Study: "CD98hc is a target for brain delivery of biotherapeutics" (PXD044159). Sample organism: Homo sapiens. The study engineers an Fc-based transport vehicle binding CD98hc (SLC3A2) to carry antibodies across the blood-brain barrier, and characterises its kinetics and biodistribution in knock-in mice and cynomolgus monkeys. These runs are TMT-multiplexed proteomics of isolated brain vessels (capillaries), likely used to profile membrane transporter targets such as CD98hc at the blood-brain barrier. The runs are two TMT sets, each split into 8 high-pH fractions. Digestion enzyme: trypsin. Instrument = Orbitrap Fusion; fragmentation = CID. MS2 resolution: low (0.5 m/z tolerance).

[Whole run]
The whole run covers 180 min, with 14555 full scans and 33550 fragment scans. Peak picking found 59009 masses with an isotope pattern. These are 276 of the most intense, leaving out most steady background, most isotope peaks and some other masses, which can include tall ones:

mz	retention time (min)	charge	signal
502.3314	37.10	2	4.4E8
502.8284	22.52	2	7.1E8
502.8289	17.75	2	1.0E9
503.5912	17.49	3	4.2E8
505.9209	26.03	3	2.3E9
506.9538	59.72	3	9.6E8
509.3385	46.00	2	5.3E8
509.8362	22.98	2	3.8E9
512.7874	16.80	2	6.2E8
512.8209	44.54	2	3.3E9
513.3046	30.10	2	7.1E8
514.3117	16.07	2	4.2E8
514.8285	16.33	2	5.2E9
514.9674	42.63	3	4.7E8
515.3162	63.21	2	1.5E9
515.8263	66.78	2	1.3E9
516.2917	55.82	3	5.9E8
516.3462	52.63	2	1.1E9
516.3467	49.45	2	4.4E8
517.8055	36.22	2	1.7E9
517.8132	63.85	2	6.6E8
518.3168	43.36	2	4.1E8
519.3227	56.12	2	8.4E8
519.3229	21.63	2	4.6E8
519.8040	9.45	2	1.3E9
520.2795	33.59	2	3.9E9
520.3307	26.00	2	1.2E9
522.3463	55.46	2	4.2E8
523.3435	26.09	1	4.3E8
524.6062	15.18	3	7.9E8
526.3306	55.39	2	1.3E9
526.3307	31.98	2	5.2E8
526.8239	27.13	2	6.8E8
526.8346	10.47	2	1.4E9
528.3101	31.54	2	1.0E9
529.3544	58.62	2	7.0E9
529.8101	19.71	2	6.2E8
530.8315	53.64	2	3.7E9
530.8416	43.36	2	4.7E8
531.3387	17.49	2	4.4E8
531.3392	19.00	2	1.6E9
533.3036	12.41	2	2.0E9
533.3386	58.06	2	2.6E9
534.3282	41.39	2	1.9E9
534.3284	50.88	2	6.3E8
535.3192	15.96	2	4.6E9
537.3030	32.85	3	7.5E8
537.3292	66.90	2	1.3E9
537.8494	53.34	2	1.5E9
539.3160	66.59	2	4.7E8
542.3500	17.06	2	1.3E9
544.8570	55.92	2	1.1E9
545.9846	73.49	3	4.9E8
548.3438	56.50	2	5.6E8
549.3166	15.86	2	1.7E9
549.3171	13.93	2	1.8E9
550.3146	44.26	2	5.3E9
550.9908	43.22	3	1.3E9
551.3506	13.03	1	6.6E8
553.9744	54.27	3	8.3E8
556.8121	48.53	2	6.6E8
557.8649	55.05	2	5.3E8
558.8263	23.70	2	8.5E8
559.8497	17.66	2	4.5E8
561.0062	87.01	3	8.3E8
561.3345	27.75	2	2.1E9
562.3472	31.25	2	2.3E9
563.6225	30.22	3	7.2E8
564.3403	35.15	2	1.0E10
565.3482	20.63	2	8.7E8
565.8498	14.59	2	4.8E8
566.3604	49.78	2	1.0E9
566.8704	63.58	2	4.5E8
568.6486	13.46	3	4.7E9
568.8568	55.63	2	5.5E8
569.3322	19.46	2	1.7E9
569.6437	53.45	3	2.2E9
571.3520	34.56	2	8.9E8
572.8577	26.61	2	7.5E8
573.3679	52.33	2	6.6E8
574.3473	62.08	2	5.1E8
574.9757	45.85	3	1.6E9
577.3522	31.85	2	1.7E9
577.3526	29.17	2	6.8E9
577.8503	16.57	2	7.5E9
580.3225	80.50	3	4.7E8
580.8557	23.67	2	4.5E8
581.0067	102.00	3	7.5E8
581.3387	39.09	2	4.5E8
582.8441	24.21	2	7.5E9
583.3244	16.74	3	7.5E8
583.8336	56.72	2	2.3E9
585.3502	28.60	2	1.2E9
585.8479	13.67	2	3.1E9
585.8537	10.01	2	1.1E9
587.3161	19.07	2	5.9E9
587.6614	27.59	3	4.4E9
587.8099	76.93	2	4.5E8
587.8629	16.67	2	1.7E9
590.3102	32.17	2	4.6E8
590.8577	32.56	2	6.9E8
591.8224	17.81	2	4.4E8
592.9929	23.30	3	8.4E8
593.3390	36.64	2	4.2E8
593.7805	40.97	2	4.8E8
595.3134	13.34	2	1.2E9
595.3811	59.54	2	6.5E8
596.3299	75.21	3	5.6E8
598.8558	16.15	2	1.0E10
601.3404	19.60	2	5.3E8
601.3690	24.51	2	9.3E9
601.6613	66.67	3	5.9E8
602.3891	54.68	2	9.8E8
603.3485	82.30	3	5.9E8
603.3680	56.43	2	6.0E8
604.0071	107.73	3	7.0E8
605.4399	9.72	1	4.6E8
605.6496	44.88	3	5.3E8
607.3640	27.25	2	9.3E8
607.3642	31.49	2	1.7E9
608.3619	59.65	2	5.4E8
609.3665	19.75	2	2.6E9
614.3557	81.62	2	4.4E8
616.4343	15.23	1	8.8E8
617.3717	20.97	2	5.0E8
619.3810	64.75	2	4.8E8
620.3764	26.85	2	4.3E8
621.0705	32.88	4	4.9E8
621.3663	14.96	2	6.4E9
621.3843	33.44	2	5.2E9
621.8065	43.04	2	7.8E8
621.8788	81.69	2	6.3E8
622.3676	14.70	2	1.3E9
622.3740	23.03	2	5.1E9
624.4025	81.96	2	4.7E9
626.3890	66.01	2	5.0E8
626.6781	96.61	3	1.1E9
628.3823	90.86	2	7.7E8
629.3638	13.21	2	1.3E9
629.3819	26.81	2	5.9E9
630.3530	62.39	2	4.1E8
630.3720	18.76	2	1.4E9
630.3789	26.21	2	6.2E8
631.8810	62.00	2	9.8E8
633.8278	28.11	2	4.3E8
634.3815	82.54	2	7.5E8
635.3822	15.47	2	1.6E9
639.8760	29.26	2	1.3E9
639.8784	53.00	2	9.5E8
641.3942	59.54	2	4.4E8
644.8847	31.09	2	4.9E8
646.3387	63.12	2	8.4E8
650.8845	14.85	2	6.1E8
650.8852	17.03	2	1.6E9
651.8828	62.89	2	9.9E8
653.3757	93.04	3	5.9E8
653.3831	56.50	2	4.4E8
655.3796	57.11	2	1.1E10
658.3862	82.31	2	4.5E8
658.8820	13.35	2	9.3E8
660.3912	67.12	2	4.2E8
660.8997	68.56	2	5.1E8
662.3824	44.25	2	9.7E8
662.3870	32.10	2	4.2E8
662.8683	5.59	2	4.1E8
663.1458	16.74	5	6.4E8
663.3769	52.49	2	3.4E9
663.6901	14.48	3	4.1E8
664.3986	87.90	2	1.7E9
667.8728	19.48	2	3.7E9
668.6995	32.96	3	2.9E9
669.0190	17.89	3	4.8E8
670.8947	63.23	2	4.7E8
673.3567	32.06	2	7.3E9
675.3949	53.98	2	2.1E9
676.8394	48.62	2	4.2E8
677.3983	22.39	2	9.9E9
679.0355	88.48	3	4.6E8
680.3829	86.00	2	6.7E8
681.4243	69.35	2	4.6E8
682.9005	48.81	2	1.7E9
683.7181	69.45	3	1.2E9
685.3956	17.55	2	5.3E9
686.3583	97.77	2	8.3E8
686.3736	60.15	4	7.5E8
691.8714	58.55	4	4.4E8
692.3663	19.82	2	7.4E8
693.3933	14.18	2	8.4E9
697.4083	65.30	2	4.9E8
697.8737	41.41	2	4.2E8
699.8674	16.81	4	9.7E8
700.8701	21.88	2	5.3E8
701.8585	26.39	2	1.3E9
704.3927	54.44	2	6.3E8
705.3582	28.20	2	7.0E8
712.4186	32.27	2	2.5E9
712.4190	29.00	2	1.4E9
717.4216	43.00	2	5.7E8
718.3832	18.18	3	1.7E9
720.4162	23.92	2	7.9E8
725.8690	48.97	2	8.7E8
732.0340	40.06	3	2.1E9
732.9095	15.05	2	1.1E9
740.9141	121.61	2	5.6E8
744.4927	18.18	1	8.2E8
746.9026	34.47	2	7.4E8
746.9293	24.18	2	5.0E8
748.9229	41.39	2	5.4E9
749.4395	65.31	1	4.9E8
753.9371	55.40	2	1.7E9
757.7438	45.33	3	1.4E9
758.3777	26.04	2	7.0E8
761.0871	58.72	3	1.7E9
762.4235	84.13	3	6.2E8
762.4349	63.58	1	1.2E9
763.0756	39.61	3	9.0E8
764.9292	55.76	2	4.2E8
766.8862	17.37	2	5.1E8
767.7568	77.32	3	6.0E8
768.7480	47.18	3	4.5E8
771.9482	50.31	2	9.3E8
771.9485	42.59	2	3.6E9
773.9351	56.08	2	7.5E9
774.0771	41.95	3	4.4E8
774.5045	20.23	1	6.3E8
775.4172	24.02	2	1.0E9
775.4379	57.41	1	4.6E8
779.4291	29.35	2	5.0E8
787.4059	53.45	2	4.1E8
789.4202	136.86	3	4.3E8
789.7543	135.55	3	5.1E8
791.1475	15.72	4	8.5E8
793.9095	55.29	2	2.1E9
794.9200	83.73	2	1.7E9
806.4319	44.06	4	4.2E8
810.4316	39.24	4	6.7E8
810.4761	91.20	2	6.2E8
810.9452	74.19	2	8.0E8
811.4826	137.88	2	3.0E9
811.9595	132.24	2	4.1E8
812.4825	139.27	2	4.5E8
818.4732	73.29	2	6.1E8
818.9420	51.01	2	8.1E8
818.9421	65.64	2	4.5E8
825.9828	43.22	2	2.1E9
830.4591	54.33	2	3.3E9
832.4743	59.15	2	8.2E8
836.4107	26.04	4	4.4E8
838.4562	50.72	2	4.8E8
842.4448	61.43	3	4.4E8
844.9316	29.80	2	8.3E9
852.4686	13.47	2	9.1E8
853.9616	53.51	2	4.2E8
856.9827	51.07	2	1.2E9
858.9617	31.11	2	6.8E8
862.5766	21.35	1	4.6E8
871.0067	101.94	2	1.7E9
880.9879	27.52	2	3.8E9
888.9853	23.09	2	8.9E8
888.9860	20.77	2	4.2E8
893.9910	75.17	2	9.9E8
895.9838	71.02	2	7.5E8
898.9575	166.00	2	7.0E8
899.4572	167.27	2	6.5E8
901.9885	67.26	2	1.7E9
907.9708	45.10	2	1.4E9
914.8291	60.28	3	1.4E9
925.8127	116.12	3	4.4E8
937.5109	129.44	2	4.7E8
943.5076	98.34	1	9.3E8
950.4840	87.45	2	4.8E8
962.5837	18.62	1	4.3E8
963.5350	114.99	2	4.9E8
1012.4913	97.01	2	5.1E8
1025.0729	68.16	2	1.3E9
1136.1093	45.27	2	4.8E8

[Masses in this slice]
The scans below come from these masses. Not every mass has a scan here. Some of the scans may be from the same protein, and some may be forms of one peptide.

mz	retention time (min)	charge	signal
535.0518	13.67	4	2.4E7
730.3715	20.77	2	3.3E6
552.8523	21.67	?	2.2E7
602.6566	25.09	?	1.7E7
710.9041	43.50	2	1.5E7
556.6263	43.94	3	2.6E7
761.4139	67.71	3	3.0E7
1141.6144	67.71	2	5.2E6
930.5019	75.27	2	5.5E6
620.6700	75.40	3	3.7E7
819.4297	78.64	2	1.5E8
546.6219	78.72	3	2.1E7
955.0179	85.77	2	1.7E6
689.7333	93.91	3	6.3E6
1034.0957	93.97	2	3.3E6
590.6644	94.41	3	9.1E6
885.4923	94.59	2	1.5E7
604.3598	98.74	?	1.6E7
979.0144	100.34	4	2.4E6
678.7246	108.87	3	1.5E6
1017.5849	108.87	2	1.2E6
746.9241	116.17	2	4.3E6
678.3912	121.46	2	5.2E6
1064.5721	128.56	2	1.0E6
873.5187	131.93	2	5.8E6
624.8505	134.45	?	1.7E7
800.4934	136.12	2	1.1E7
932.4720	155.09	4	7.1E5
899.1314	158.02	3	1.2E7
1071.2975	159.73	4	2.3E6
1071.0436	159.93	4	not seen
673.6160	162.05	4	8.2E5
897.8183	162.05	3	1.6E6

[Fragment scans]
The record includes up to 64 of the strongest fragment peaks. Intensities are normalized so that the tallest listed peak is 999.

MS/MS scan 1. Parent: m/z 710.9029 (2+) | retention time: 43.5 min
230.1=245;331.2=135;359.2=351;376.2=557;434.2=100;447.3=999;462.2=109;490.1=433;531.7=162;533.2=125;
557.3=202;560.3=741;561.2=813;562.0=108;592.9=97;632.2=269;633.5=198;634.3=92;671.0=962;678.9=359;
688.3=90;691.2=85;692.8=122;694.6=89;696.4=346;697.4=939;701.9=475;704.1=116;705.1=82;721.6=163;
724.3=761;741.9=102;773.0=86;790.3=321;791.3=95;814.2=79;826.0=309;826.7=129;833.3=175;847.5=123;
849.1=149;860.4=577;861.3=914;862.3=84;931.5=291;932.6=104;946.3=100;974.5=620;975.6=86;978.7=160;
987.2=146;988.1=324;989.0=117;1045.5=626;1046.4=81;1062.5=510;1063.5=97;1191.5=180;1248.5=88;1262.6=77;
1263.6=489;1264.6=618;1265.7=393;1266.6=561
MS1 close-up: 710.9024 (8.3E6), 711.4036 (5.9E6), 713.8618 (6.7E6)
Annotation: a1 at 331.2, b1 at 359.2, y1 at 376.2, y2 at 447.3, a2 at 462.2, b2 at 490.1, y7++ at 531.7, a3 at 533.2, y3 at 560.3, b3 at 561.2, b3 M+1 at 562.0, y4 at 697.4, p-H2O++ at 701.9, b4 at 724.3, y5 at 860.4, b5 at 861.3, b5 M+1 at 862.3, y6 at 931.5, y6 M+1 at 932.6, b6 at 974.5, b6 M+1 at 975.6, b7 at 1045.5, b7 M+1 at 1046.4, y7 at 1062.5, y7 M+1 at 1063.5
Ranking: {"[+229.1629]-EMAYHLAK[+229.1629]": 0.99}
Source protein: 11-beta-hydroxysteroid dehydrogenase 1 (HSD11B1, P28845)

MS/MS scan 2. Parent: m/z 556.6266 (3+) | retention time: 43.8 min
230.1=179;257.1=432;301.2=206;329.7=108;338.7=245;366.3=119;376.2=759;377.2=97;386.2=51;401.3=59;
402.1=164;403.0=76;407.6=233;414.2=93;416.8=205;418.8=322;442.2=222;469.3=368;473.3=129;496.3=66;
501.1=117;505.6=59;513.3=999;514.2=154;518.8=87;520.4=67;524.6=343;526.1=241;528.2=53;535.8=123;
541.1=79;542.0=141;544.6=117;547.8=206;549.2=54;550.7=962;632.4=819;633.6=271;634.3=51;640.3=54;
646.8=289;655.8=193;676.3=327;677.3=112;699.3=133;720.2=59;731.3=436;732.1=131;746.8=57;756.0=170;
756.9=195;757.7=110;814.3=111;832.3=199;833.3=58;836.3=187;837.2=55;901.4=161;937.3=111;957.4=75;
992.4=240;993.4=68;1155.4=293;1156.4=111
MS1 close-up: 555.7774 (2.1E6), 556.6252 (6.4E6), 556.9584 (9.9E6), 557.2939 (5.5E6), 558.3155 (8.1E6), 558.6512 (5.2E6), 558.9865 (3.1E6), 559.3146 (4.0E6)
Annotation: y2++ at 257.1, y3++ at 338.7, b5++ at 366.3, y1 at 376.2, y1 M+1 at 377.2, b2 at 402.1, b6-H2O++ at 407.6, b6++ at 416.8, y4++ at 418.8, y5++ at 469.3, a3 at 473.3, b3 at 501.1, y2 at 513.3, y2 M+1 at 514.2, y6++ at 518.8, p-H2O+++ at 550.7, b4 at 632.4, b4 M+1 at 633.6, y8++ at 634.3, b9++ at 646.8, y3 at 676.3, y3 M+1 at 677.3, b5 at 731.3, b5 M+1 at 732.1, b6-H2O at 814.3, b6 at 832.3, b6 M+1 at 833.3, y4 at 836.3, y4 M+1 at 837.2, y5 at 937.3, b7 at 992.4, b7 M+1 at 993.4, b8 at 1155.4, b8 M+1 at 1156.4
Ranking: {"[+229.1629]-GDVMVTC[+57.0215]YHK[+229.1629]": 0.99}
Source protein: Tensin-2 (TNS2, Q63HR2)

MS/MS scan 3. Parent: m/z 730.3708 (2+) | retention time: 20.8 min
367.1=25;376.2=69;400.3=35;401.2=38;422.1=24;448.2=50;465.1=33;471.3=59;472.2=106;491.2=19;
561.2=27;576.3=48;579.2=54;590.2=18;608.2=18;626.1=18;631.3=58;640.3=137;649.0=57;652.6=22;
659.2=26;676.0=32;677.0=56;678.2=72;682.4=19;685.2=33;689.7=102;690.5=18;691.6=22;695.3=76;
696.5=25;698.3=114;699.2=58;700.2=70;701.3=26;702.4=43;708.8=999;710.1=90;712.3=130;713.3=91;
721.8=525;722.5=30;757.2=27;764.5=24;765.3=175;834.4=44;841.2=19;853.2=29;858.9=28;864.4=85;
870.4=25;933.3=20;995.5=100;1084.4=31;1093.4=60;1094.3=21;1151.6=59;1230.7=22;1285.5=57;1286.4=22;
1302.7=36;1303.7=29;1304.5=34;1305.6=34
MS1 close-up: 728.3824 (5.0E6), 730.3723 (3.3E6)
Annotation: b1 at 367.1, y4-H2O at 400.3, y4-NH3 at 401.2, p-H2O++ at 721.8, b4 at 757.2, y8 at 834.4, b5 at 870.4, y10 at 1093.4, y10 M+1 at 1094.3, b10 at 1285.5, b10 M+1 at 1286.4
Ranking: {"[+229.1629]-HC[+57.0215]VMIATAGDR": 0.99}
Source protein: Chaperone Ric-8A (RIC8A, Q9NPQ8)

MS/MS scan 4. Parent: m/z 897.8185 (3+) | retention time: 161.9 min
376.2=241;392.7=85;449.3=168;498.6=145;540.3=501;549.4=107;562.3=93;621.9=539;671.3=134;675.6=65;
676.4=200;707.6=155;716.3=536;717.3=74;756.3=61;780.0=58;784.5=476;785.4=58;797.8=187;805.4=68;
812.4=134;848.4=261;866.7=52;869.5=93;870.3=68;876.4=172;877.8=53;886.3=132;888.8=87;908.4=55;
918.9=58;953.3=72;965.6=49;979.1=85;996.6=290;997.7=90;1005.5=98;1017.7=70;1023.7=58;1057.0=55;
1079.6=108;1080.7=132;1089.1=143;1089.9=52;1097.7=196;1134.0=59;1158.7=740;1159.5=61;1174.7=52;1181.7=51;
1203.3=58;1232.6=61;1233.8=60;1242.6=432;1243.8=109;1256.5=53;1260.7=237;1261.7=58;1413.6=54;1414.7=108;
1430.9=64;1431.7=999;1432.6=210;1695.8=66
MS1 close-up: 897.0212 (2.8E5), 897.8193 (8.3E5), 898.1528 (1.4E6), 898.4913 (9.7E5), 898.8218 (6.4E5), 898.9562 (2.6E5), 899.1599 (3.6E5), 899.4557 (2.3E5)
Annotation: y1 at 376.2, b6++ at 392.7, b7++ at 449.3, b9++ at 549.4, y2 at 562.3, b10-H2O++ at 621.9, b5 at 671.3, y3 at 676.4, y10++ at 716.3, b13++ at 780.0, b6 at 784.5, b6 M+1 at 785.4, y11++ at 797.8, y4 at 805.4, y12++ at 848.4, a7 at 869.5, y5 at 876.4, b15++ at 908.4, b8 at 996.6, b8 M+1 at 997.7, y6 at 1005.5, b9-H2O at 1079.6, b9 at 1097.7, b19++ at 1158.7, b10-H2O at 1242.6, b10-H2O M+1 at 1243.8, b10 at 1260.7, b10 M+1 at 1261.7, y10-H2O at 1413.6, y10-NH3 at 1414.7, y10 at 1431.7, y10 M+1 at 1432.6, y12 at 1695.8
Ranking: {"[+229.1629]-EALAGLLVTYPNSQEAENWK[+229.1629]": 0.99}
Source protein: Microtubule-actin cross-linking factor 1, isoforms 1/2/3/4/5 (MACF1, Q9UPN3)

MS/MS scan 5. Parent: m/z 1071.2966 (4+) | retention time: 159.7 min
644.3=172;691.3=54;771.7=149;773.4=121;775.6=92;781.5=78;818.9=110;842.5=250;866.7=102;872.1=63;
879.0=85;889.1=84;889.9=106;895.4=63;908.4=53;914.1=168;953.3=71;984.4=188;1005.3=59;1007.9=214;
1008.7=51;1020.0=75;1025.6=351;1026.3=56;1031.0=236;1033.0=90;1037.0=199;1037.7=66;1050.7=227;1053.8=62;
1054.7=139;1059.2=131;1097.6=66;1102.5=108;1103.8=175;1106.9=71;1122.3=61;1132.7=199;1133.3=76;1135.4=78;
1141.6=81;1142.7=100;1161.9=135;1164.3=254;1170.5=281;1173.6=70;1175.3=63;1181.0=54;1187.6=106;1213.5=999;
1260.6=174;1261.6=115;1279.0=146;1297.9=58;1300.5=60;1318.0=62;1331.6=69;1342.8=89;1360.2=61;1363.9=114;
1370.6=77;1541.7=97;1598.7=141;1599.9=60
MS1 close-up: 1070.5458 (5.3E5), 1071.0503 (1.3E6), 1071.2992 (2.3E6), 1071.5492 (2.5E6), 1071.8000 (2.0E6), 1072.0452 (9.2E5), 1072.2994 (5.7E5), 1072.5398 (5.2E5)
Annotation: y5 at 644.3, y14++ at 771.7, y6 at 773.4, b20+++ at 818.9, y17++ at 879.0, b26+++ at 984.4, b16++ at 1025.6, b28+++ at 1037.0, y21-H2O++ at 1059.2, y9 at 1102.5, b30+++ at 1103.8, b31+++ at 1132.7, y10 at 1173.6, y34+++ at 1187.6, b33+++ at 1213.5, y11 at 1260.6, y11 M+1 at 1261.6, y12 at 1331.6, b24++ at 1370.6, y14 at 1541.7, y15 at 1598.7
Ranking: {"[+229.1629]-LSYEIPTEEGGDRYPLPGHLASAGPLASAESLEPVSWR via the M+1 peak": 0.40}
Source protein: Tensin-2 (TNS2, Q63HR2), if the peptide is right

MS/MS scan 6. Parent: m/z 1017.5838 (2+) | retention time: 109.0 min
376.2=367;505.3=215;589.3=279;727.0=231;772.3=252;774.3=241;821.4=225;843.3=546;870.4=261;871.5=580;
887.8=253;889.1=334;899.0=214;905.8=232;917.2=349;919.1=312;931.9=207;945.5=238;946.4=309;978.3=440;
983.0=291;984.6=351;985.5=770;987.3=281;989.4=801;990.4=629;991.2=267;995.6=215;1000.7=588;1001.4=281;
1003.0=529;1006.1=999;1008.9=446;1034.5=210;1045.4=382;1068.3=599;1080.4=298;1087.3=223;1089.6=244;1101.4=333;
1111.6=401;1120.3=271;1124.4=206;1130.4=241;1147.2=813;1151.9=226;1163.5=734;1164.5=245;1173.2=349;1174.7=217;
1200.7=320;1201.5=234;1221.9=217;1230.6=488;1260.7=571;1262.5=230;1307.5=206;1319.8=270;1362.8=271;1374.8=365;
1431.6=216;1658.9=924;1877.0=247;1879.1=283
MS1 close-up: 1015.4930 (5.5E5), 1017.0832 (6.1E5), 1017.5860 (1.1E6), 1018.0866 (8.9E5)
Annotation: y1 at 376.2, b5 at 772.3, y5 at 774.3, y6-NH3 at 870.4, b6 at 871.5, y6 at 887.8, y7 at 1000.7, p-H2O++ at 1008.9, b7 at 1034.5, y8 at 1163.5, y8 M+1 at 1164.5, b9 at 1260.7, y9 at 1262.5, y10 at 1319.8, b10 at 1374.8, b11 at 1431.6, b13 at 1658.9
Ranking: {"[+229.1629]-EIENGVYLINGQVK[+229.1629]": 0.99}
Source protein: Protein odr-4 homolog (ODR4, Q5SWX8)

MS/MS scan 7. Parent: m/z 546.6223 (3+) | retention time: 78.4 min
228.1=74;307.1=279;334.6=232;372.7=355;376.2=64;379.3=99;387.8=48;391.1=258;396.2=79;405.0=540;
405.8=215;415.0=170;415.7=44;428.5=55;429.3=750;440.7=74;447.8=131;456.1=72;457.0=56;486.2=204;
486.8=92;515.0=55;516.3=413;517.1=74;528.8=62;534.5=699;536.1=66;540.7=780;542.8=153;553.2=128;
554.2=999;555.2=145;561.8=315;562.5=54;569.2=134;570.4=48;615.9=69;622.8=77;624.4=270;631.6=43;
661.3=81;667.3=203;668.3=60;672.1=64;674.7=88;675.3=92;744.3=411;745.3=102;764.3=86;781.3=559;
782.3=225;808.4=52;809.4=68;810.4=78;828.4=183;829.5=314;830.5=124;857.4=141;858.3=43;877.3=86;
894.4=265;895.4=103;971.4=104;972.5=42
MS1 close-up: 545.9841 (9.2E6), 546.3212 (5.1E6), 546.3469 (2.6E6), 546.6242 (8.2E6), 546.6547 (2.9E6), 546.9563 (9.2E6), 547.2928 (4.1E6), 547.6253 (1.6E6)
Annotation: b4++ at 307.1, b5++ at 372.7, y3 at 391.1, b6++ at 429.3, y7++ at 447.8, b7++ at 486.2, b3 at 516.3, b3 M+1 at 517.1, p-H2O+++ at 540.7, b8++ at 542.8, y4 at 554.2, y4 M+1 at 555.2, y9++ at 561.8, b9++ at 624.4, y5 at 667.3, y5 M+1 at 668.3, b10++ at 675.3, b5 at 744.3, b5 M+1 at 745.3, y6-NH3 at 764.3, y6 at 781.3, y6 M+1 at 782.3, b6 at 857.4, b6 M+1 at 858.3, y7-NH3 at 877.3, y7 at 894.4, y7 M+1 at 895.4, b7 at 971.4, b7 M+1 at 972.5
Ranking: {"[+229.1629]-TGQPMINLYTDR": 0.99}
Source protein: RNA-binding protein FUS (FUS, P35637)

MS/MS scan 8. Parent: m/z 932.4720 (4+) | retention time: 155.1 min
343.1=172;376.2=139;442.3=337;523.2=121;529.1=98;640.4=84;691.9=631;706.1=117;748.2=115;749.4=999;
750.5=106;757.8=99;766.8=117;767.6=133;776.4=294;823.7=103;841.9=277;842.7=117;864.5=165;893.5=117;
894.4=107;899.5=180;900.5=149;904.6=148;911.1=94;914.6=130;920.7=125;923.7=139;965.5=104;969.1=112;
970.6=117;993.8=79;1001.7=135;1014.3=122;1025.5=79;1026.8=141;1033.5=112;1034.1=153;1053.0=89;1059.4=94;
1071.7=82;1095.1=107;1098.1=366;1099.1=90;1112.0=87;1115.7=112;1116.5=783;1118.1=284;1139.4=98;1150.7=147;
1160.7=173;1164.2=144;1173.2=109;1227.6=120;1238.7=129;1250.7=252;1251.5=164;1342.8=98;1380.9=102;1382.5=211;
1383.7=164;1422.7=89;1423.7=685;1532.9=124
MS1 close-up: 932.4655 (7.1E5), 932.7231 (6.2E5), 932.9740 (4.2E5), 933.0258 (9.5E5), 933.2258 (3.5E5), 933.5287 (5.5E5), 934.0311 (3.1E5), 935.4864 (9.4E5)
Annotation: y4 at 529.1, b4 at 640.4, y12++ at 691.9, y15++ or b7-NH3 at 864.5, y8 at 1014.3, b9 at 1025.5, y20++ at 1098.1, b22-H2O++ at 1164.2, b22++ at 1173.2, y23++ at 1238.7, y12 at 1382.5, y12 M+1 at 1383.7, y27++ at 1423.7, b14 at 1532.9
Ranking: {"[+229.1629]-APELPSGSGPEPLAPSPVSPTFPPSSPSDWPQER": 0.90}
Source protein: Tensin-2 (TNS2, Q63HR2)

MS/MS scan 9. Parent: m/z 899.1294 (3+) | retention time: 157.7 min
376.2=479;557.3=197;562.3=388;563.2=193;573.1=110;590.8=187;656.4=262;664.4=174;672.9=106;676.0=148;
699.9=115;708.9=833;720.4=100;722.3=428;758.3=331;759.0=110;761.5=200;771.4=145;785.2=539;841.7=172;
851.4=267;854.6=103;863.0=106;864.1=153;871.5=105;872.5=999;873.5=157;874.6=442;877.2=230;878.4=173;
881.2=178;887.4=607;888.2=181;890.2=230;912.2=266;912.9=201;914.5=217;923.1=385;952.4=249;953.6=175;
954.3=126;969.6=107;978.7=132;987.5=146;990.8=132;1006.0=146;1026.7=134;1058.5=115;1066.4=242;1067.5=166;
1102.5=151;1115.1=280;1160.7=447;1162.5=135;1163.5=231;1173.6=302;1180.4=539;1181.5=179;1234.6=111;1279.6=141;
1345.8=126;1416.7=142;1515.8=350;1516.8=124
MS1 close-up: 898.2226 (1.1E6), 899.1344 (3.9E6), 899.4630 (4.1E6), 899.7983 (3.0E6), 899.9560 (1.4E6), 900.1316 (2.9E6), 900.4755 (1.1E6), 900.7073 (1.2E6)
Annotation: y1 at 376.2, b3 at 557.3, y2 at 562.3, y2 M+1 at 563.2, y7++ at 590.8, b4 at 656.4, b11-H2O++ at 664.4, b12-H2O++ at 699.9, b12++ at 708.9, y3 at 722.3, b13++ at 758.3, b5 at 771.4, y4 at 851.4, y13++ at 864.1, b6 or b15++ at 872.5, b16++ at 923.1, y5 at 952.4, y5 M+1 at 953.6, b7 at 969.6, b17-H2O++ at 978.7, b17++ at 987.5, b8 at 1026.7, b18-H2O++ at 1058.5, y6 at 1066.4, b19++ at 1160.7, y7-H2O at 1162.5, y7-NH3 at 1163.5, b9 at 1173.6, y7 at 1180.4, y7 M+1 at 1181.5, y8 at 1279.6, b11 at 1345.8, b12 at 1416.7, b13 at 1515.8, b13 M+1 at 1516.8
Ranking: {"[+229.1629]-LTIVDTPGFGDAVNNTEC[+57.0215]WK[+229.1629]": 0.99}
Source protein: Septin-4 (SEPTIN4, O43236) (or a close relative)

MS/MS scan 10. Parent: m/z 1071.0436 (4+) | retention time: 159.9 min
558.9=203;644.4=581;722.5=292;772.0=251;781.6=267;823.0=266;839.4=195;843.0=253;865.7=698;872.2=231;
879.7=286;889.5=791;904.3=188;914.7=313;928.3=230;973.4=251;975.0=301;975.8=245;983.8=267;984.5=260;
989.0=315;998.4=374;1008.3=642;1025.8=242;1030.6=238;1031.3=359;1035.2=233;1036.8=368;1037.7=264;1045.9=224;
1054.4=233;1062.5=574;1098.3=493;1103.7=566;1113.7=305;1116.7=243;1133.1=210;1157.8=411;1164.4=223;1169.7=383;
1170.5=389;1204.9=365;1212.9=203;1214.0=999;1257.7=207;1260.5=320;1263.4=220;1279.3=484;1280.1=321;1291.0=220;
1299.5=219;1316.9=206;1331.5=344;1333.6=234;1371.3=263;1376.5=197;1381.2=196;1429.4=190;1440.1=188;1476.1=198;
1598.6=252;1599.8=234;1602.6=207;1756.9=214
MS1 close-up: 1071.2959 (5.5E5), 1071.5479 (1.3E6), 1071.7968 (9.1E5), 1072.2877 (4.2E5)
Annotation: y5 at 644.4, b4 at 722.5, b13++ at 839.4, y8 at 973.4, b26+++ at 984.5, b16++ at 1025.8, y20-H2O++ at 1030.6, b30+++ at 1103.7, y22++ at 1116.7, b32+++ at 1170.5, y11 at 1260.5, b21++ at 1263.4, y12 at 1331.5, y26++ at 1381.2, b26++ at 1476.1, y15 at 1598.6, y17 at 1756.9
Ranking: {"[+229.1629]-LSYEIPTEEGGDRYPLPGHLASAGPLASAESLEPVSWR": 0.90}
Source protein: Tensin-2 (TNS2, Q63HR2)

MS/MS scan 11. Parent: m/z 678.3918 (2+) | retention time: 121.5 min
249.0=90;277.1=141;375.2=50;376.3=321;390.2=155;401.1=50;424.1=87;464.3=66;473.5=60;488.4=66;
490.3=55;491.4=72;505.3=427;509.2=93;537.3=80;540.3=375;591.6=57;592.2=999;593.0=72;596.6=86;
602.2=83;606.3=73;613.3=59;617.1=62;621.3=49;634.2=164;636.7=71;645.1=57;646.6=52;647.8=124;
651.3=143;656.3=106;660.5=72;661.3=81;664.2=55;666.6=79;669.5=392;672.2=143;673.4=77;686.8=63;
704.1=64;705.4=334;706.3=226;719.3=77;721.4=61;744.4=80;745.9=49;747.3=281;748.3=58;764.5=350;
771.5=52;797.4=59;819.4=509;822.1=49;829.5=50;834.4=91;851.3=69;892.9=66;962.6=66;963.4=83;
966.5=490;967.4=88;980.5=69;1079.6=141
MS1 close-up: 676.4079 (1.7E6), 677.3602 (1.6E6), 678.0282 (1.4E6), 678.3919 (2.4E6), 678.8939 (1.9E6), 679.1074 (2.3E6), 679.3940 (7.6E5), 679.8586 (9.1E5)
Annotation: a2 at 249.0, b2 at 277.1, y1 at 376.3, b3 at 390.2, y2 at 505.3, b4 at 537.3, y7++ at 540.3, y3 at 592.2, b5-NH3 at 634.2, b5 at 651.3, p-H2O++ at 669.5, y4 at 705.4, b6-NH3 at 747.3, b6-NH3 M+1 at 748.3, b6 at 764.5, y5 at 819.4, b7-NH3 at 834.4, b7 at 851.3, b8-H2O at 962.6, b8-NH3 at 963.4, y6 at 966.5, y6 M+1 at 967.4, b8 at 980.5, y7 at 1079.6
Ranking: {"YLLFNLSEK[+229.1629]": 0.99}
Source protein: Tensin-2 (TNS2, Q63HR2)

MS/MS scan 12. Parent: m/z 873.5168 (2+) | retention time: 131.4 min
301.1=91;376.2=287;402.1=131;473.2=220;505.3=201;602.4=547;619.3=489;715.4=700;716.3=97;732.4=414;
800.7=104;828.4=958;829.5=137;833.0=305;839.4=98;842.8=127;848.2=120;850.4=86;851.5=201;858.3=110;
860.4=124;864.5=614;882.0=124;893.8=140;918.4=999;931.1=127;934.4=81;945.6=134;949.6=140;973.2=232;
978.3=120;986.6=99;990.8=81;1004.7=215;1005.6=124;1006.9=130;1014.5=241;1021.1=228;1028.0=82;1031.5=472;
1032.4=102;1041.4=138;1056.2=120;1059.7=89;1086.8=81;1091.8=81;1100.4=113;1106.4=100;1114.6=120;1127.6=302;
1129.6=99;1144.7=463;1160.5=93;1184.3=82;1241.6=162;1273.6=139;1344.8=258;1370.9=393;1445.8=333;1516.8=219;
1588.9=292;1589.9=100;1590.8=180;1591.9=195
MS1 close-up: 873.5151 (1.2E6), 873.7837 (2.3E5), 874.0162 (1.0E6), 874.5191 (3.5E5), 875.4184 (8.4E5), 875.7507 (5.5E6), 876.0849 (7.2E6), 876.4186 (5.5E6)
Annotation: b1 at 301.1, y1 at 376.2, b2 at 402.1, b3 at 473.2, y2 at 505.3, b4 at 602.4, y3 at 619.3, b5 at 715.4, b5 M+1 at 716.3, y4 at 732.4, b6 at 828.4, b6 M+1 at 829.5, p-H2O++ at 864.5, y5 at 918.4, a7 at 986.6, b7 at 1014.5, y6 at 1031.5, y6 M+1 at 1032.4, b8 at 1127.6, y7 at 1144.7, b9 at 1241.6, y8 at 1273.6, y9 at 1344.8, b10 at 1370.9, y10 at 1445.8
Ranking: {"[+229.1629]-ATAELIWLNEK[+229.1629]": 0.99}
Source protein: Microtubule-actin cross-linking factor 1, isoforms 1/2/3/4/5 (MACF1, Q9UPN3)

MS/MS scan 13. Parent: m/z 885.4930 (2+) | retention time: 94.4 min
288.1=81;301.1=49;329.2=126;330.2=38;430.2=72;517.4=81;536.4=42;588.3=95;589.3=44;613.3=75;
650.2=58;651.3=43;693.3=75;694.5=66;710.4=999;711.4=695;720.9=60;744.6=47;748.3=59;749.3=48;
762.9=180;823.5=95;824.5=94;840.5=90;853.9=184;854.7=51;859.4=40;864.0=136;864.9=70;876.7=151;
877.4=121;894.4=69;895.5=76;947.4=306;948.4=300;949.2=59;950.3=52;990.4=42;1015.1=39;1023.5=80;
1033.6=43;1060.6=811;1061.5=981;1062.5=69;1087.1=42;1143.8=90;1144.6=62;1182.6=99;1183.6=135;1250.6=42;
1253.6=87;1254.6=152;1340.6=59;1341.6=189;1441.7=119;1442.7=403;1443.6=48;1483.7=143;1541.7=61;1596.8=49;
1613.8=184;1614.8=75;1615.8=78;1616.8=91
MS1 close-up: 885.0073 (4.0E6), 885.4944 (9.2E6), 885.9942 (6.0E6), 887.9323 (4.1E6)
Annotation: y2 at 288.1, a1 at 301.1, b1 at 329.2, b2 at 430.2, b3 at 517.4, b4 at 588.3, b4 M+1 at 589.3, y5 at 613.3, y6-NH3 at 693.3, y6 at 710.4, b5 at 748.3, y7 at 823.5, b6-NH3 at 859.4, p-H2O++ at 876.7, y8 at 894.4, b7 at 947.4, b8 at 1060.6, y10 at 1182.6, y11 at 1253.6, b10 at 1254.6, y12 at 1340.6, y13 at 1441.7
Ranking: {"[+229.1629]-VTSAC[+57.0215]QALPPVELR": 0.99}
Source protein: Tensin-2 (TNS2, Q63HR2)

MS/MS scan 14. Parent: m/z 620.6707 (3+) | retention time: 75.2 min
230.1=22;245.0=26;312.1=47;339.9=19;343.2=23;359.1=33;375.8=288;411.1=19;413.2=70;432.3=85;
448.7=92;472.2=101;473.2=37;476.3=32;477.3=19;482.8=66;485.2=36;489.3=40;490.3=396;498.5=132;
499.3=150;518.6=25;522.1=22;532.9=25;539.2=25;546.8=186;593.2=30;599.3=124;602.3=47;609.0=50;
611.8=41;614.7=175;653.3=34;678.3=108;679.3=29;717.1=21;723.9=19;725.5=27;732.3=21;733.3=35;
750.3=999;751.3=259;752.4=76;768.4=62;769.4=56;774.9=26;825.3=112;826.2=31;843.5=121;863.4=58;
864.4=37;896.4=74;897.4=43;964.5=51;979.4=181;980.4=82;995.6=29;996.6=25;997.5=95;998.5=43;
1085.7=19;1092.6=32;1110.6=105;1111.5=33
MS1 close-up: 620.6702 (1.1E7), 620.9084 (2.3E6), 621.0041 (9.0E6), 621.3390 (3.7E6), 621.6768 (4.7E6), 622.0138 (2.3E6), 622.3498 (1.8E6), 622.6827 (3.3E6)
Annotation: y2 at 312.1, b1 at 359.1, y6++ at 375.8, y3 at 411.1, y7++ at 432.3, b6++ at 448.7, y8++ at 482.8, b7-H2O++ at 490.3, b7++ at 499.3, y4 at 539.2, b8-H2O++ at 546.8, p-H2O+++ at 614.7, y5 at 653.3, b4 at 678.3, b4 M+1 at 679.3, b11++ at 725.5, y6-H2O at 732.3, y6-NH3 at 733.3, y6 at 750.3, b12++ at 774.9, b5 at 825.3, b5 M+1 at 826.2, b13++ at 843.5, y7 at 863.4, y7 M+1 at 864.4, b6 at 896.4, b6 M+1 at 897.4, y8 at 964.5, b7-H2O at 979.4, b7-H2O M+1 at 980.4, b7 at 997.5, b7 M+1 at 998.5, b8 at 1110.6, b8 M+1 at 1111.5
Ranking: {"[+229.1629]-EYVGFATLPNQVHR": 0.99}
Source protein: Septin-4 (SEPTIN4, O43236)

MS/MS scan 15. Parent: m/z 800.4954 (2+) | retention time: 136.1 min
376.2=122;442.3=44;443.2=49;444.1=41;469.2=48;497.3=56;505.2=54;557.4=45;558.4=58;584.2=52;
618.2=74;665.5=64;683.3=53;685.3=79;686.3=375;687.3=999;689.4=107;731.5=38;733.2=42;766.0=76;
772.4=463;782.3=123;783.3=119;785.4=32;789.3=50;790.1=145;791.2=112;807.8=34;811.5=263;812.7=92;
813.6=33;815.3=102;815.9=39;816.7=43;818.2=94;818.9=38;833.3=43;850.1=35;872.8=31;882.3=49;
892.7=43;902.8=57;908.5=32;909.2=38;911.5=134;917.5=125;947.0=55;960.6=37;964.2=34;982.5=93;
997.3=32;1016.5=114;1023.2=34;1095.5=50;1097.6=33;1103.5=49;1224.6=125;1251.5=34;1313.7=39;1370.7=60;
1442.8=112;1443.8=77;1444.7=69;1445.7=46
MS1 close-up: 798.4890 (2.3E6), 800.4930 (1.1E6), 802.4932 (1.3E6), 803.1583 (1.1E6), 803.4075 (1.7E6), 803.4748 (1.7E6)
Annotation: y1 at 376.2, a3 at 469.2, b3 at 497.3, y2 at 505.2, b4 at 584.2, y3 at 618.2, b5 at 683.3, y4 at 689.4, b6 at 782.3, y5 at 818.2, b7 at 911.5, y6 at 917.5, b8 at 982.5, y7 at 1016.5, b9 at 1095.5, y8 at 1103.5, b10 at 1224.6, y10 at 1313.7
Ranking: {"[+229.1629]-GPLSVVEAIEK[+229.1629]": 0.90}
Source protein: Microtubule-actin cross-linking factor 1, isoforms 1/2/3/4/5 (MACF1, Q9UPN3)

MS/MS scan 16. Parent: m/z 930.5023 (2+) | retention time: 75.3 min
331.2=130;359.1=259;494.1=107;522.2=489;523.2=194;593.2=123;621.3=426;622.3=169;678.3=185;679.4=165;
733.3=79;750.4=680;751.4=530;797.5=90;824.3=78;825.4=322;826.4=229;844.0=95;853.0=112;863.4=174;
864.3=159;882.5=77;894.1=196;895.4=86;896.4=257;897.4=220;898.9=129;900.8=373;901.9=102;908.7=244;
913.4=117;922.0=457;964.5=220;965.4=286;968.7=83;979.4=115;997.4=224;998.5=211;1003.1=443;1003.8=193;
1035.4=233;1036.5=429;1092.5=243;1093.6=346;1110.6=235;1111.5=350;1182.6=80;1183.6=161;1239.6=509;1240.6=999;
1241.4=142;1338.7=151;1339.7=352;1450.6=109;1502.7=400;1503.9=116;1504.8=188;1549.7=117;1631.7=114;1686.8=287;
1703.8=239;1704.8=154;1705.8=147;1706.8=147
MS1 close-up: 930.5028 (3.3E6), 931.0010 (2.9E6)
The same neutral mass as scan 14, in a different charge state and at about the same time. Shared peaks include scan 14's b4, b5, b6, b7, b8, y6, y7 and y8.
Annotation: a1 at 331.2, b1 at 359.1, a2 at 494.1, b2 at 522.2, b2 M+1 at 523.2, a3 at 593.2, b3 at 621.3, b3 M+1 at 622.3, b4 at 678.3, y6-NH3 at 733.3, y6 at 750.4, b5 at 825.4, y7 at 863.4, b6 at 896.4, y8 at 964.5, b7-H2O at 979.4, b7 at 997.4, y9 at 1035.4, b8-H2O at 1092.5, b8 at 1110.6, y10 at 1182.6, y11 at 1239.6, y12 at 1338.7
Ranking: {"[+229.1629]-EYVGFATLPNQVHR": 0.99}
Source protein: Septin-4 (SEPTIN4, O43236)

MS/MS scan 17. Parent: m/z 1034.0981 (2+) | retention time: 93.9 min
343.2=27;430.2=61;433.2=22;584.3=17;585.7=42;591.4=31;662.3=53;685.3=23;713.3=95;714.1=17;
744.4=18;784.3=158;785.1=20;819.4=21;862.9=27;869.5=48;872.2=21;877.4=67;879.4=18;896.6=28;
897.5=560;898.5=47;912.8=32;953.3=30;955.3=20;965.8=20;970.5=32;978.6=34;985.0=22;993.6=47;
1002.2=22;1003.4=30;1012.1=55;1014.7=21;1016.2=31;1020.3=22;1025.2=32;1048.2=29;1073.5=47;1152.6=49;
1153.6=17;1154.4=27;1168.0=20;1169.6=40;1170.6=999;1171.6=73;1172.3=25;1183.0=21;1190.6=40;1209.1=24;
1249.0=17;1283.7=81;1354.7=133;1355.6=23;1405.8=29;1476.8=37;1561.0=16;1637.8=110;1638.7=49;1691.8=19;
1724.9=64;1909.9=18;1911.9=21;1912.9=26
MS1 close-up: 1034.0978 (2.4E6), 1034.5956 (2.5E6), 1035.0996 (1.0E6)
Annotation: b1 at 343.2, b2 at 430.2, y2 at 433.2, b4 at 584.3, y10++ at 585.7, y4 at 591.4, y5 at 662.3, a5 at 685.3, b5 at 713.3, b6 at 784.3, y15++ at 819.4, y16++ at 862.9, a7 at 869.5, y7 at 877.4, b7-H2O at 879.4, b7 at 897.5, b7 M+1 at 898.5, p-H2O++ at 1025.2, y10-H2O at 1152.6, y10 at 1170.6, y10 M+1 at 1171.6, b10 at 1190.6, y11 at 1283.7, y12 at 1354.7, y12 M+1 at 1355.6, b12 at 1405.8, b13 at 1476.8, y15 at 1637.8, y15 M+1 at 1638.7, b16 at 1691.8, y16 at 1724.9
Ranking: {"[+229.1629]-LSPGEALPPVSQAGTGK[+229.1629]": 0.99}
Source protein: Tensin-2 (TNS2, Q63HR2)

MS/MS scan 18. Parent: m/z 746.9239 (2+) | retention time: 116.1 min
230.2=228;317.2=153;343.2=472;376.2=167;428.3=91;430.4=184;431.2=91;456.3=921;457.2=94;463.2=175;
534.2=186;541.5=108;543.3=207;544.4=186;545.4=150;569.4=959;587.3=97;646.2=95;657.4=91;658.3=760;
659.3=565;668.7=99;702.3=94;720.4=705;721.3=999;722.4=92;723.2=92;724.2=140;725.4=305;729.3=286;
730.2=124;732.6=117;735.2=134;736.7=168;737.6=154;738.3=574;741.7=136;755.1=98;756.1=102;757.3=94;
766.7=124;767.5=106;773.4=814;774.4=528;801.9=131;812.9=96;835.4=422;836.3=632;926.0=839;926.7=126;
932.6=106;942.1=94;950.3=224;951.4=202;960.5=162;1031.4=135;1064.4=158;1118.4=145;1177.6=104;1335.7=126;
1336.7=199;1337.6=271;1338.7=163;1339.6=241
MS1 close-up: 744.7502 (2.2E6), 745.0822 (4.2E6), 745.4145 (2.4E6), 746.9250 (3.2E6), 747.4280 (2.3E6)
Annotation: b1 at 317.2, y1 at 376.2, b2 at 430.4, y2 at 463.2, y3 at 534.2, b3 at 543.3, b4 at 658.3, y4-H2O at 702.3, y4 at 720.4, b5 at 773.4, b5 M+1 at 774.4, y5 at 835.4
Ranking: {"[+229.1629]-SLLDDWASK[+229.1629]": 0.99}
Source protein: Microtubule-actin cross-linking factor 1, isoforms 1/2/3/4/5 (MACF1, Q9UPN3)

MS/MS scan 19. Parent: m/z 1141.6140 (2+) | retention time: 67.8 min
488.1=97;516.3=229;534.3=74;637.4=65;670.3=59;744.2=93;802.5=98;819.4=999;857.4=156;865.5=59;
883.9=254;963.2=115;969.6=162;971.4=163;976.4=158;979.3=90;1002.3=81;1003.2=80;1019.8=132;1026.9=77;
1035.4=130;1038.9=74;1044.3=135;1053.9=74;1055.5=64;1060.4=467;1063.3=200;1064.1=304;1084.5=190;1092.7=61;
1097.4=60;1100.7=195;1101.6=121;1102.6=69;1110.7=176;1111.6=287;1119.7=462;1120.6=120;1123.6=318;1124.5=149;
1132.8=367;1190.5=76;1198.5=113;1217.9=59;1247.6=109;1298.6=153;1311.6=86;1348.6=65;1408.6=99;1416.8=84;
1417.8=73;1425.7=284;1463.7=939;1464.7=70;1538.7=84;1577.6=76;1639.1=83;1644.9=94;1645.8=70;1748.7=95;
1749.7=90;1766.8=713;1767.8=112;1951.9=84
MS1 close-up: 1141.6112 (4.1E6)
Relative to scan 7, the neutral mass is about 644.37 Da heavier. The peaks in common include that scan's b5, b6 and b7. Moved by the same mass: that scan's y3 to 1035.4 (y7 here), y4 to 1198.5 (y8 here), y5 to 1311.6 (y9 here), y6 to 1425.7 (y10 here), y7 to 1538.7 (y11 here).
Annotation: b3 or y3-H2O at 516.3, y3 at 534.3, b5 at 744.2, y5-NH3 at 802.5, y5 at 819.4, b6 at 857.4, y13++ at 883.9, b7 at 971.4, y15++ at 976.4, y7 at 1035.4, b8 at 1084.5, p-H2O++ at 1132.8, y8 at 1198.5, b9 at 1247.6, y9 at 1311.6, b10 at 1348.6, y10-NH3 at 1408.6, y10 at 1425.7, b11 at 1463.7, b11 M+1 at 1464.7, y11 at 1538.7, b13 at 1748.7, b13 M+1 at 1749.7, y13 at 1766.8, y13 M+1 at 1767.8, y15 at 1951.9
Ranking: {"[+229.1629]-TGQPMINLYTDRETGK[+229.1629]": 0.99}
Source protein: RNA-binding protein FUS (FUS, P35637)

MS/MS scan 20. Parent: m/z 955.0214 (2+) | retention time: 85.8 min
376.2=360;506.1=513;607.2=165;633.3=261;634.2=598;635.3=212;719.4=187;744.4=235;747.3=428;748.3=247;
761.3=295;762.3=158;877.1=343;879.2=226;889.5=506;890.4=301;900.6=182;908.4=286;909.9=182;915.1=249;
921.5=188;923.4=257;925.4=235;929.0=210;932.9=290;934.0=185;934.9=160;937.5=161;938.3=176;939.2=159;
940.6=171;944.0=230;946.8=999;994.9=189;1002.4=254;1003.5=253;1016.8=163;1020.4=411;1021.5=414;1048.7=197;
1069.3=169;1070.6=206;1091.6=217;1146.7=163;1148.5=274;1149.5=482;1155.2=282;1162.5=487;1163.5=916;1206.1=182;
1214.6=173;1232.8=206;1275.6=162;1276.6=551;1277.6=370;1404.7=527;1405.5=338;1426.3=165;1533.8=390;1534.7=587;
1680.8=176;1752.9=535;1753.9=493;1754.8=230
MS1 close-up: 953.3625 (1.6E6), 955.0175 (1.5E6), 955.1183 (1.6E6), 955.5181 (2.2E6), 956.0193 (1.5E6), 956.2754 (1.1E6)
Annotation: y1 at 376.2, b2 at 506.1, y3 at 633.3, b3 at 634.2, b3 M+1 at 635.3, a4 at 719.4, b4 at 747.3, b4 M+1 at 748.3, y4 at 761.3, y4 M+1 at 762.3, y5 at 889.5, y5 M+1 at 890.4, y6 or b6-H2O at 1002.4, b6 at 1020.4, b7 at 1148.5, y7 at 1162.5, y8 at 1275.6, b8 at 1276.6, b8 M+1 at 1277.6, b9 at 1404.7, b9 M+1 at 1405.5, b10 at 1533.8
Ranking: {"[+229.1629]-FEQLC[+57.0215]LQQQEK[+229.1629]": 0.90}
Source protein: Microtubule-actin cross-linking factor 1, isoforms 1/2/3/4/5 (MACF1, Q9UPN3)

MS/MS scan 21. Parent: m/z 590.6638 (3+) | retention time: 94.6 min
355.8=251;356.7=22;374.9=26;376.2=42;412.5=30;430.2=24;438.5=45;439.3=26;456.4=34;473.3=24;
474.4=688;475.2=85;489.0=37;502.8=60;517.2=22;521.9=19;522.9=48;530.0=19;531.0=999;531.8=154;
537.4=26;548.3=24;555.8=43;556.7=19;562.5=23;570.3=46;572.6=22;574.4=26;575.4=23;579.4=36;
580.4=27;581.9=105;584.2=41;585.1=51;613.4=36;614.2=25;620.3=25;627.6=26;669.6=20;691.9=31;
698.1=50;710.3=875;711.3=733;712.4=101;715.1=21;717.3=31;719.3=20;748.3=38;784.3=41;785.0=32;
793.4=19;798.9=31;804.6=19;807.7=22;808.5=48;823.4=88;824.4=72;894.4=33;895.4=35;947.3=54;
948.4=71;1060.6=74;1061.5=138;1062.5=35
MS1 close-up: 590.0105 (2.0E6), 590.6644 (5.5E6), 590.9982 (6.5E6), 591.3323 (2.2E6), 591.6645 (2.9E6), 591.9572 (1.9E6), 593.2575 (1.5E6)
The same neutral mass as scan 13, in a different charge state and at about the same time. Shared peaks include scan 13's b3, b5, b7, b8, y5, y6, y7 and y8.
Annotation: y6++ at 355.8, b2 at 430.2, b7++ at 474.4, b3 at 517.2, b8++ at 531.0, y5 at 613.4, y6 at 710.3, b5 at 748.3, y7 at 823.4, y8 at 894.4, b7 at 947.3, b8 at 1060.6
Ranking: {"[+229.1629]-VTSAC[+57.0215]QALPPVELR": 0.99}
Source protein: Tensin-2 (TNS2, Q63HR2)

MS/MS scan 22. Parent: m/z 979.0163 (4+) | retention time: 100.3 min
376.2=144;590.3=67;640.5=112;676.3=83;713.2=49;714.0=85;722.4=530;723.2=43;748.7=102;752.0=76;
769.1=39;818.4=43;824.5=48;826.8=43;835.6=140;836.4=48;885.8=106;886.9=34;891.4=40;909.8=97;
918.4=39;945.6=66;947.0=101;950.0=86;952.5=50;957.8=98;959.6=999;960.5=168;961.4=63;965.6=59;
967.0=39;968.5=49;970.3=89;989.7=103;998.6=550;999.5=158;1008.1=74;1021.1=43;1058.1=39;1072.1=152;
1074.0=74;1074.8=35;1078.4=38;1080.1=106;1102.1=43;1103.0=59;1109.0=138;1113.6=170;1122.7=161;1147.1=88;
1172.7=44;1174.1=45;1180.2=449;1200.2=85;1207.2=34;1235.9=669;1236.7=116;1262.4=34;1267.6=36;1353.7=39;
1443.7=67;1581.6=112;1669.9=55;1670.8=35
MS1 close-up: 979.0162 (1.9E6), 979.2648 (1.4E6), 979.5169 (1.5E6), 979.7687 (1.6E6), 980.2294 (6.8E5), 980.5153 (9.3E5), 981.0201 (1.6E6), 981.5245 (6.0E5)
Annotation: y1 at 376.2, b9++ at 590.3, y4 at 676.3, y11++ at 722.4, b19+++ at 748.7, b12++ at 752.0, y13++ at 835.6, y14++ at 885.8, y6 at 891.4, b15++ at 909.8, y15++ at 950.0, b16++ at 959.6, y16-H2O++ at 989.7, y16++ at 998.6, b17++ at 1008.1, b18++ at 1072.1, b28+++ at 1080.1, b29+++ at 1109.0, b19-H2O++ at 1113.6, b19++ at 1122.7, b30+++ at 1147.1, b31+++ at 1180.2, b21++ at 1235.9, y11 at 1443.7, y13 at 1669.9, y13 M+1 at 1670.8
Ranking: {"[+229.1629]-GISHHVTFAPLLSDNVPQTPEPPTQESQSNVK[+229.1629]": 0.99}
Source protein: Tensin-2 (TNS2, Q63HR2)

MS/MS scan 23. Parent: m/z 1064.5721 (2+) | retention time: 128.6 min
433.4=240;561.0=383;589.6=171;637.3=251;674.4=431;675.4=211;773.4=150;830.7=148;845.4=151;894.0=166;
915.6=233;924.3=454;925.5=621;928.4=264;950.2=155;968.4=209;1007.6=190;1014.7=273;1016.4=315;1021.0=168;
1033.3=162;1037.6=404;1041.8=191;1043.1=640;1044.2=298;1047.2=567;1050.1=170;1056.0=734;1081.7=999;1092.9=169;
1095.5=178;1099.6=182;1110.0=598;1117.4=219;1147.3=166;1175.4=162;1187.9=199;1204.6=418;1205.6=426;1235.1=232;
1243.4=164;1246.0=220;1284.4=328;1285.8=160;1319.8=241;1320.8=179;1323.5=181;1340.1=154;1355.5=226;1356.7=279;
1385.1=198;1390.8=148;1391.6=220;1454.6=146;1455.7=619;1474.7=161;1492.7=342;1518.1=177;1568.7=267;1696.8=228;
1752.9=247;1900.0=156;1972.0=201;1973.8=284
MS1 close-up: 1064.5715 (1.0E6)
Annotation: y3 at 561.0, b3 at 637.3, y4 at 674.4, y4 M+1 at 675.4, y5 at 773.4, y7 at 915.6, b6 at 924.3, y8 at 1016.4, y9-H2O at 1099.6, y9 at 1117.4, y10 at 1204.6, b10 at 1284.4, y11 at 1319.8, y11 M+1 at 1320.8, b11 at 1355.5, y12 at 1390.8, b12 at 1454.6, y13-NH3 at 1474.7, b15 at 1752.9
Ranking: {"[+229.1629]-FMETADSTTAAVLQGK[+229.1629]": 0.99}
Source protein: Microtubule-actin cross-linking factor 1, isoforms 1/2/3/4/5 (MACF1, Q9UPN3)

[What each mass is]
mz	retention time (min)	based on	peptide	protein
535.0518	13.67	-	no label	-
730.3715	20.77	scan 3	[+229.1629]-HC[+57.0215]VMIATAGDR	RIC8A
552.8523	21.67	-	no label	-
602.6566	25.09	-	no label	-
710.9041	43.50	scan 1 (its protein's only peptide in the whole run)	[+229.1629]-EMAYHLAK[+229.1629]	HSD11B1 (rests on one peptide)
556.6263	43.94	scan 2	[+229.1629]-GDVMVTC[+57.0215]YHK[+229.1629]	TNS2
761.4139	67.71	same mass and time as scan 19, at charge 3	[+229.1629]-TGQPMINLYTDRETGK[+229.1629]	FUS
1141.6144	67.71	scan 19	[+229.1629]-TGQPMINLYTDRETGK[+229.1629]	FUS
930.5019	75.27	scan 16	[+229.1629]-EYVGFATLPNQVHR	SEPTIN4
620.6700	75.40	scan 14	[+229.1629]-EYVGFATLPNQVHR	SEPTIN4
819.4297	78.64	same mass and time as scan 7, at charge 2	[+229.1629]-TGQPMINLYTDR	FUS
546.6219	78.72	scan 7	[+229.1629]-TGQPMINLYTDR	FUS
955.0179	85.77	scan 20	[+229.1629]-FEQLC[+57.0215]LQQQEK[+229.1629]	MACF1
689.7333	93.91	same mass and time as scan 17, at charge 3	[+229.1629]-LSPGEALPPVSQAGTGK[+229.1629]	TNS2
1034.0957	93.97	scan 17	[+229.1629]-LSPGEALPPVSQAGTGK[+229.1629]	TNS2
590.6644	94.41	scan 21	[+229.1629]-VTSAC[+57.0215]QALPPVELR	TNS2
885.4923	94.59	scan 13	[+229.1629]-VTSAC[+57.0215]QALPPVELR	TNS2
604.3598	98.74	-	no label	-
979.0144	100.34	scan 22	[+229.1629]-GISHHVTFAPLLSDNVPQTPEPPTQESQSNVK[+229.1629]	TNS2
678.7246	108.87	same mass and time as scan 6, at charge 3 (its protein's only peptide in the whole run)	[+229.1629]-EIENGVYLINGQVK[+229.1629]	ODR4 (rests on one peptide)
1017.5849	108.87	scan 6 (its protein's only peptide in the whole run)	[+229.1629]-EIENGVYLINGQVK[+229.1629]	ODR4 (rests on one peptide)
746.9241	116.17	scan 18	[+229.1629]-SLLDDWASK[+229.1629]	MACF1
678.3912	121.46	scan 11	YLLFNLSEK[+229.1629]	TNS2
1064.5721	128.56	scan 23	[+229.1629]-FMETADSTTAAVLQGK[+229.1629]	MACF1
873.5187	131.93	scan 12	[+229.1629]-ATAELIWLNEK[+229.1629]	MACF1
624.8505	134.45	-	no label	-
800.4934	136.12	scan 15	[+229.1629]-GPLSVVEAIEK[+229.1629]	MACF1
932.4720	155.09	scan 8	[+229.1629]-APELPSGSGPEPLAPSPVSPTFPPSSPSDWPQER	TNS2
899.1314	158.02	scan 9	[+229.1629]-LTIVDTPGFGDAVNNTEC[+57.0215]WK[+229.1629]	SEPTIN4 (or a close relative)
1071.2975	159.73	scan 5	[+229.1629]-LSYEIPTEEGGDRYPLPGHLASAGPLASAESLEPVSWR via the M+1 peak (only a guess)	TNS2, if the peptide is right
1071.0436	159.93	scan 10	[+229.1629]-LSYEIPTEEGGDRYPLPGHLASAGPLASAESLEPVSWR	TNS2
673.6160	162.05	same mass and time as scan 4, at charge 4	[+229.1629]-EALAGLLVTYPNSQEAENWK[+229.1629]	MACF1
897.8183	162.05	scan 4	[+229.1629]-EALAGLLVTYPNSQEAENWK[+229.1629]	MACF1

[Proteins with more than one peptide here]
- Scans 2, 8, 10, 11, 13, 17, 21 and 22: 7 peptides of Tensin-2 (TNS2, Q63HR2). These scans cover residues 75-88, 173-181, 362-371, 844-881, 940-990 and 1100-1131 of its 1409 residues. Scan 5 may belong here too.
- Scans 4, 12, 15, 18, 20 and 23: 6 peptides of Microtubule-actin cross-linking factor 1, isoforms 1/2/3/4/5 (MACF1, Q9UPN3). These scans cover residues 689-699, 1635-1645, 4179-4194, 4202-4212, 4371-4379 and 4529-4548 of its 7388 residues.
- Scans 7 and 19: 2 peptides of RNA-binding protein FUS (FUS, P35637). These scans cover residues 317-332 of its 526 residues.
- Scans 9, 14 and 16: 2 peptides of Septin-4 (SEPTIN4, O43236). These scans cover residues 123-136 and 204-223 of its 478 residues. 1 of the peptides could also come from a close relative.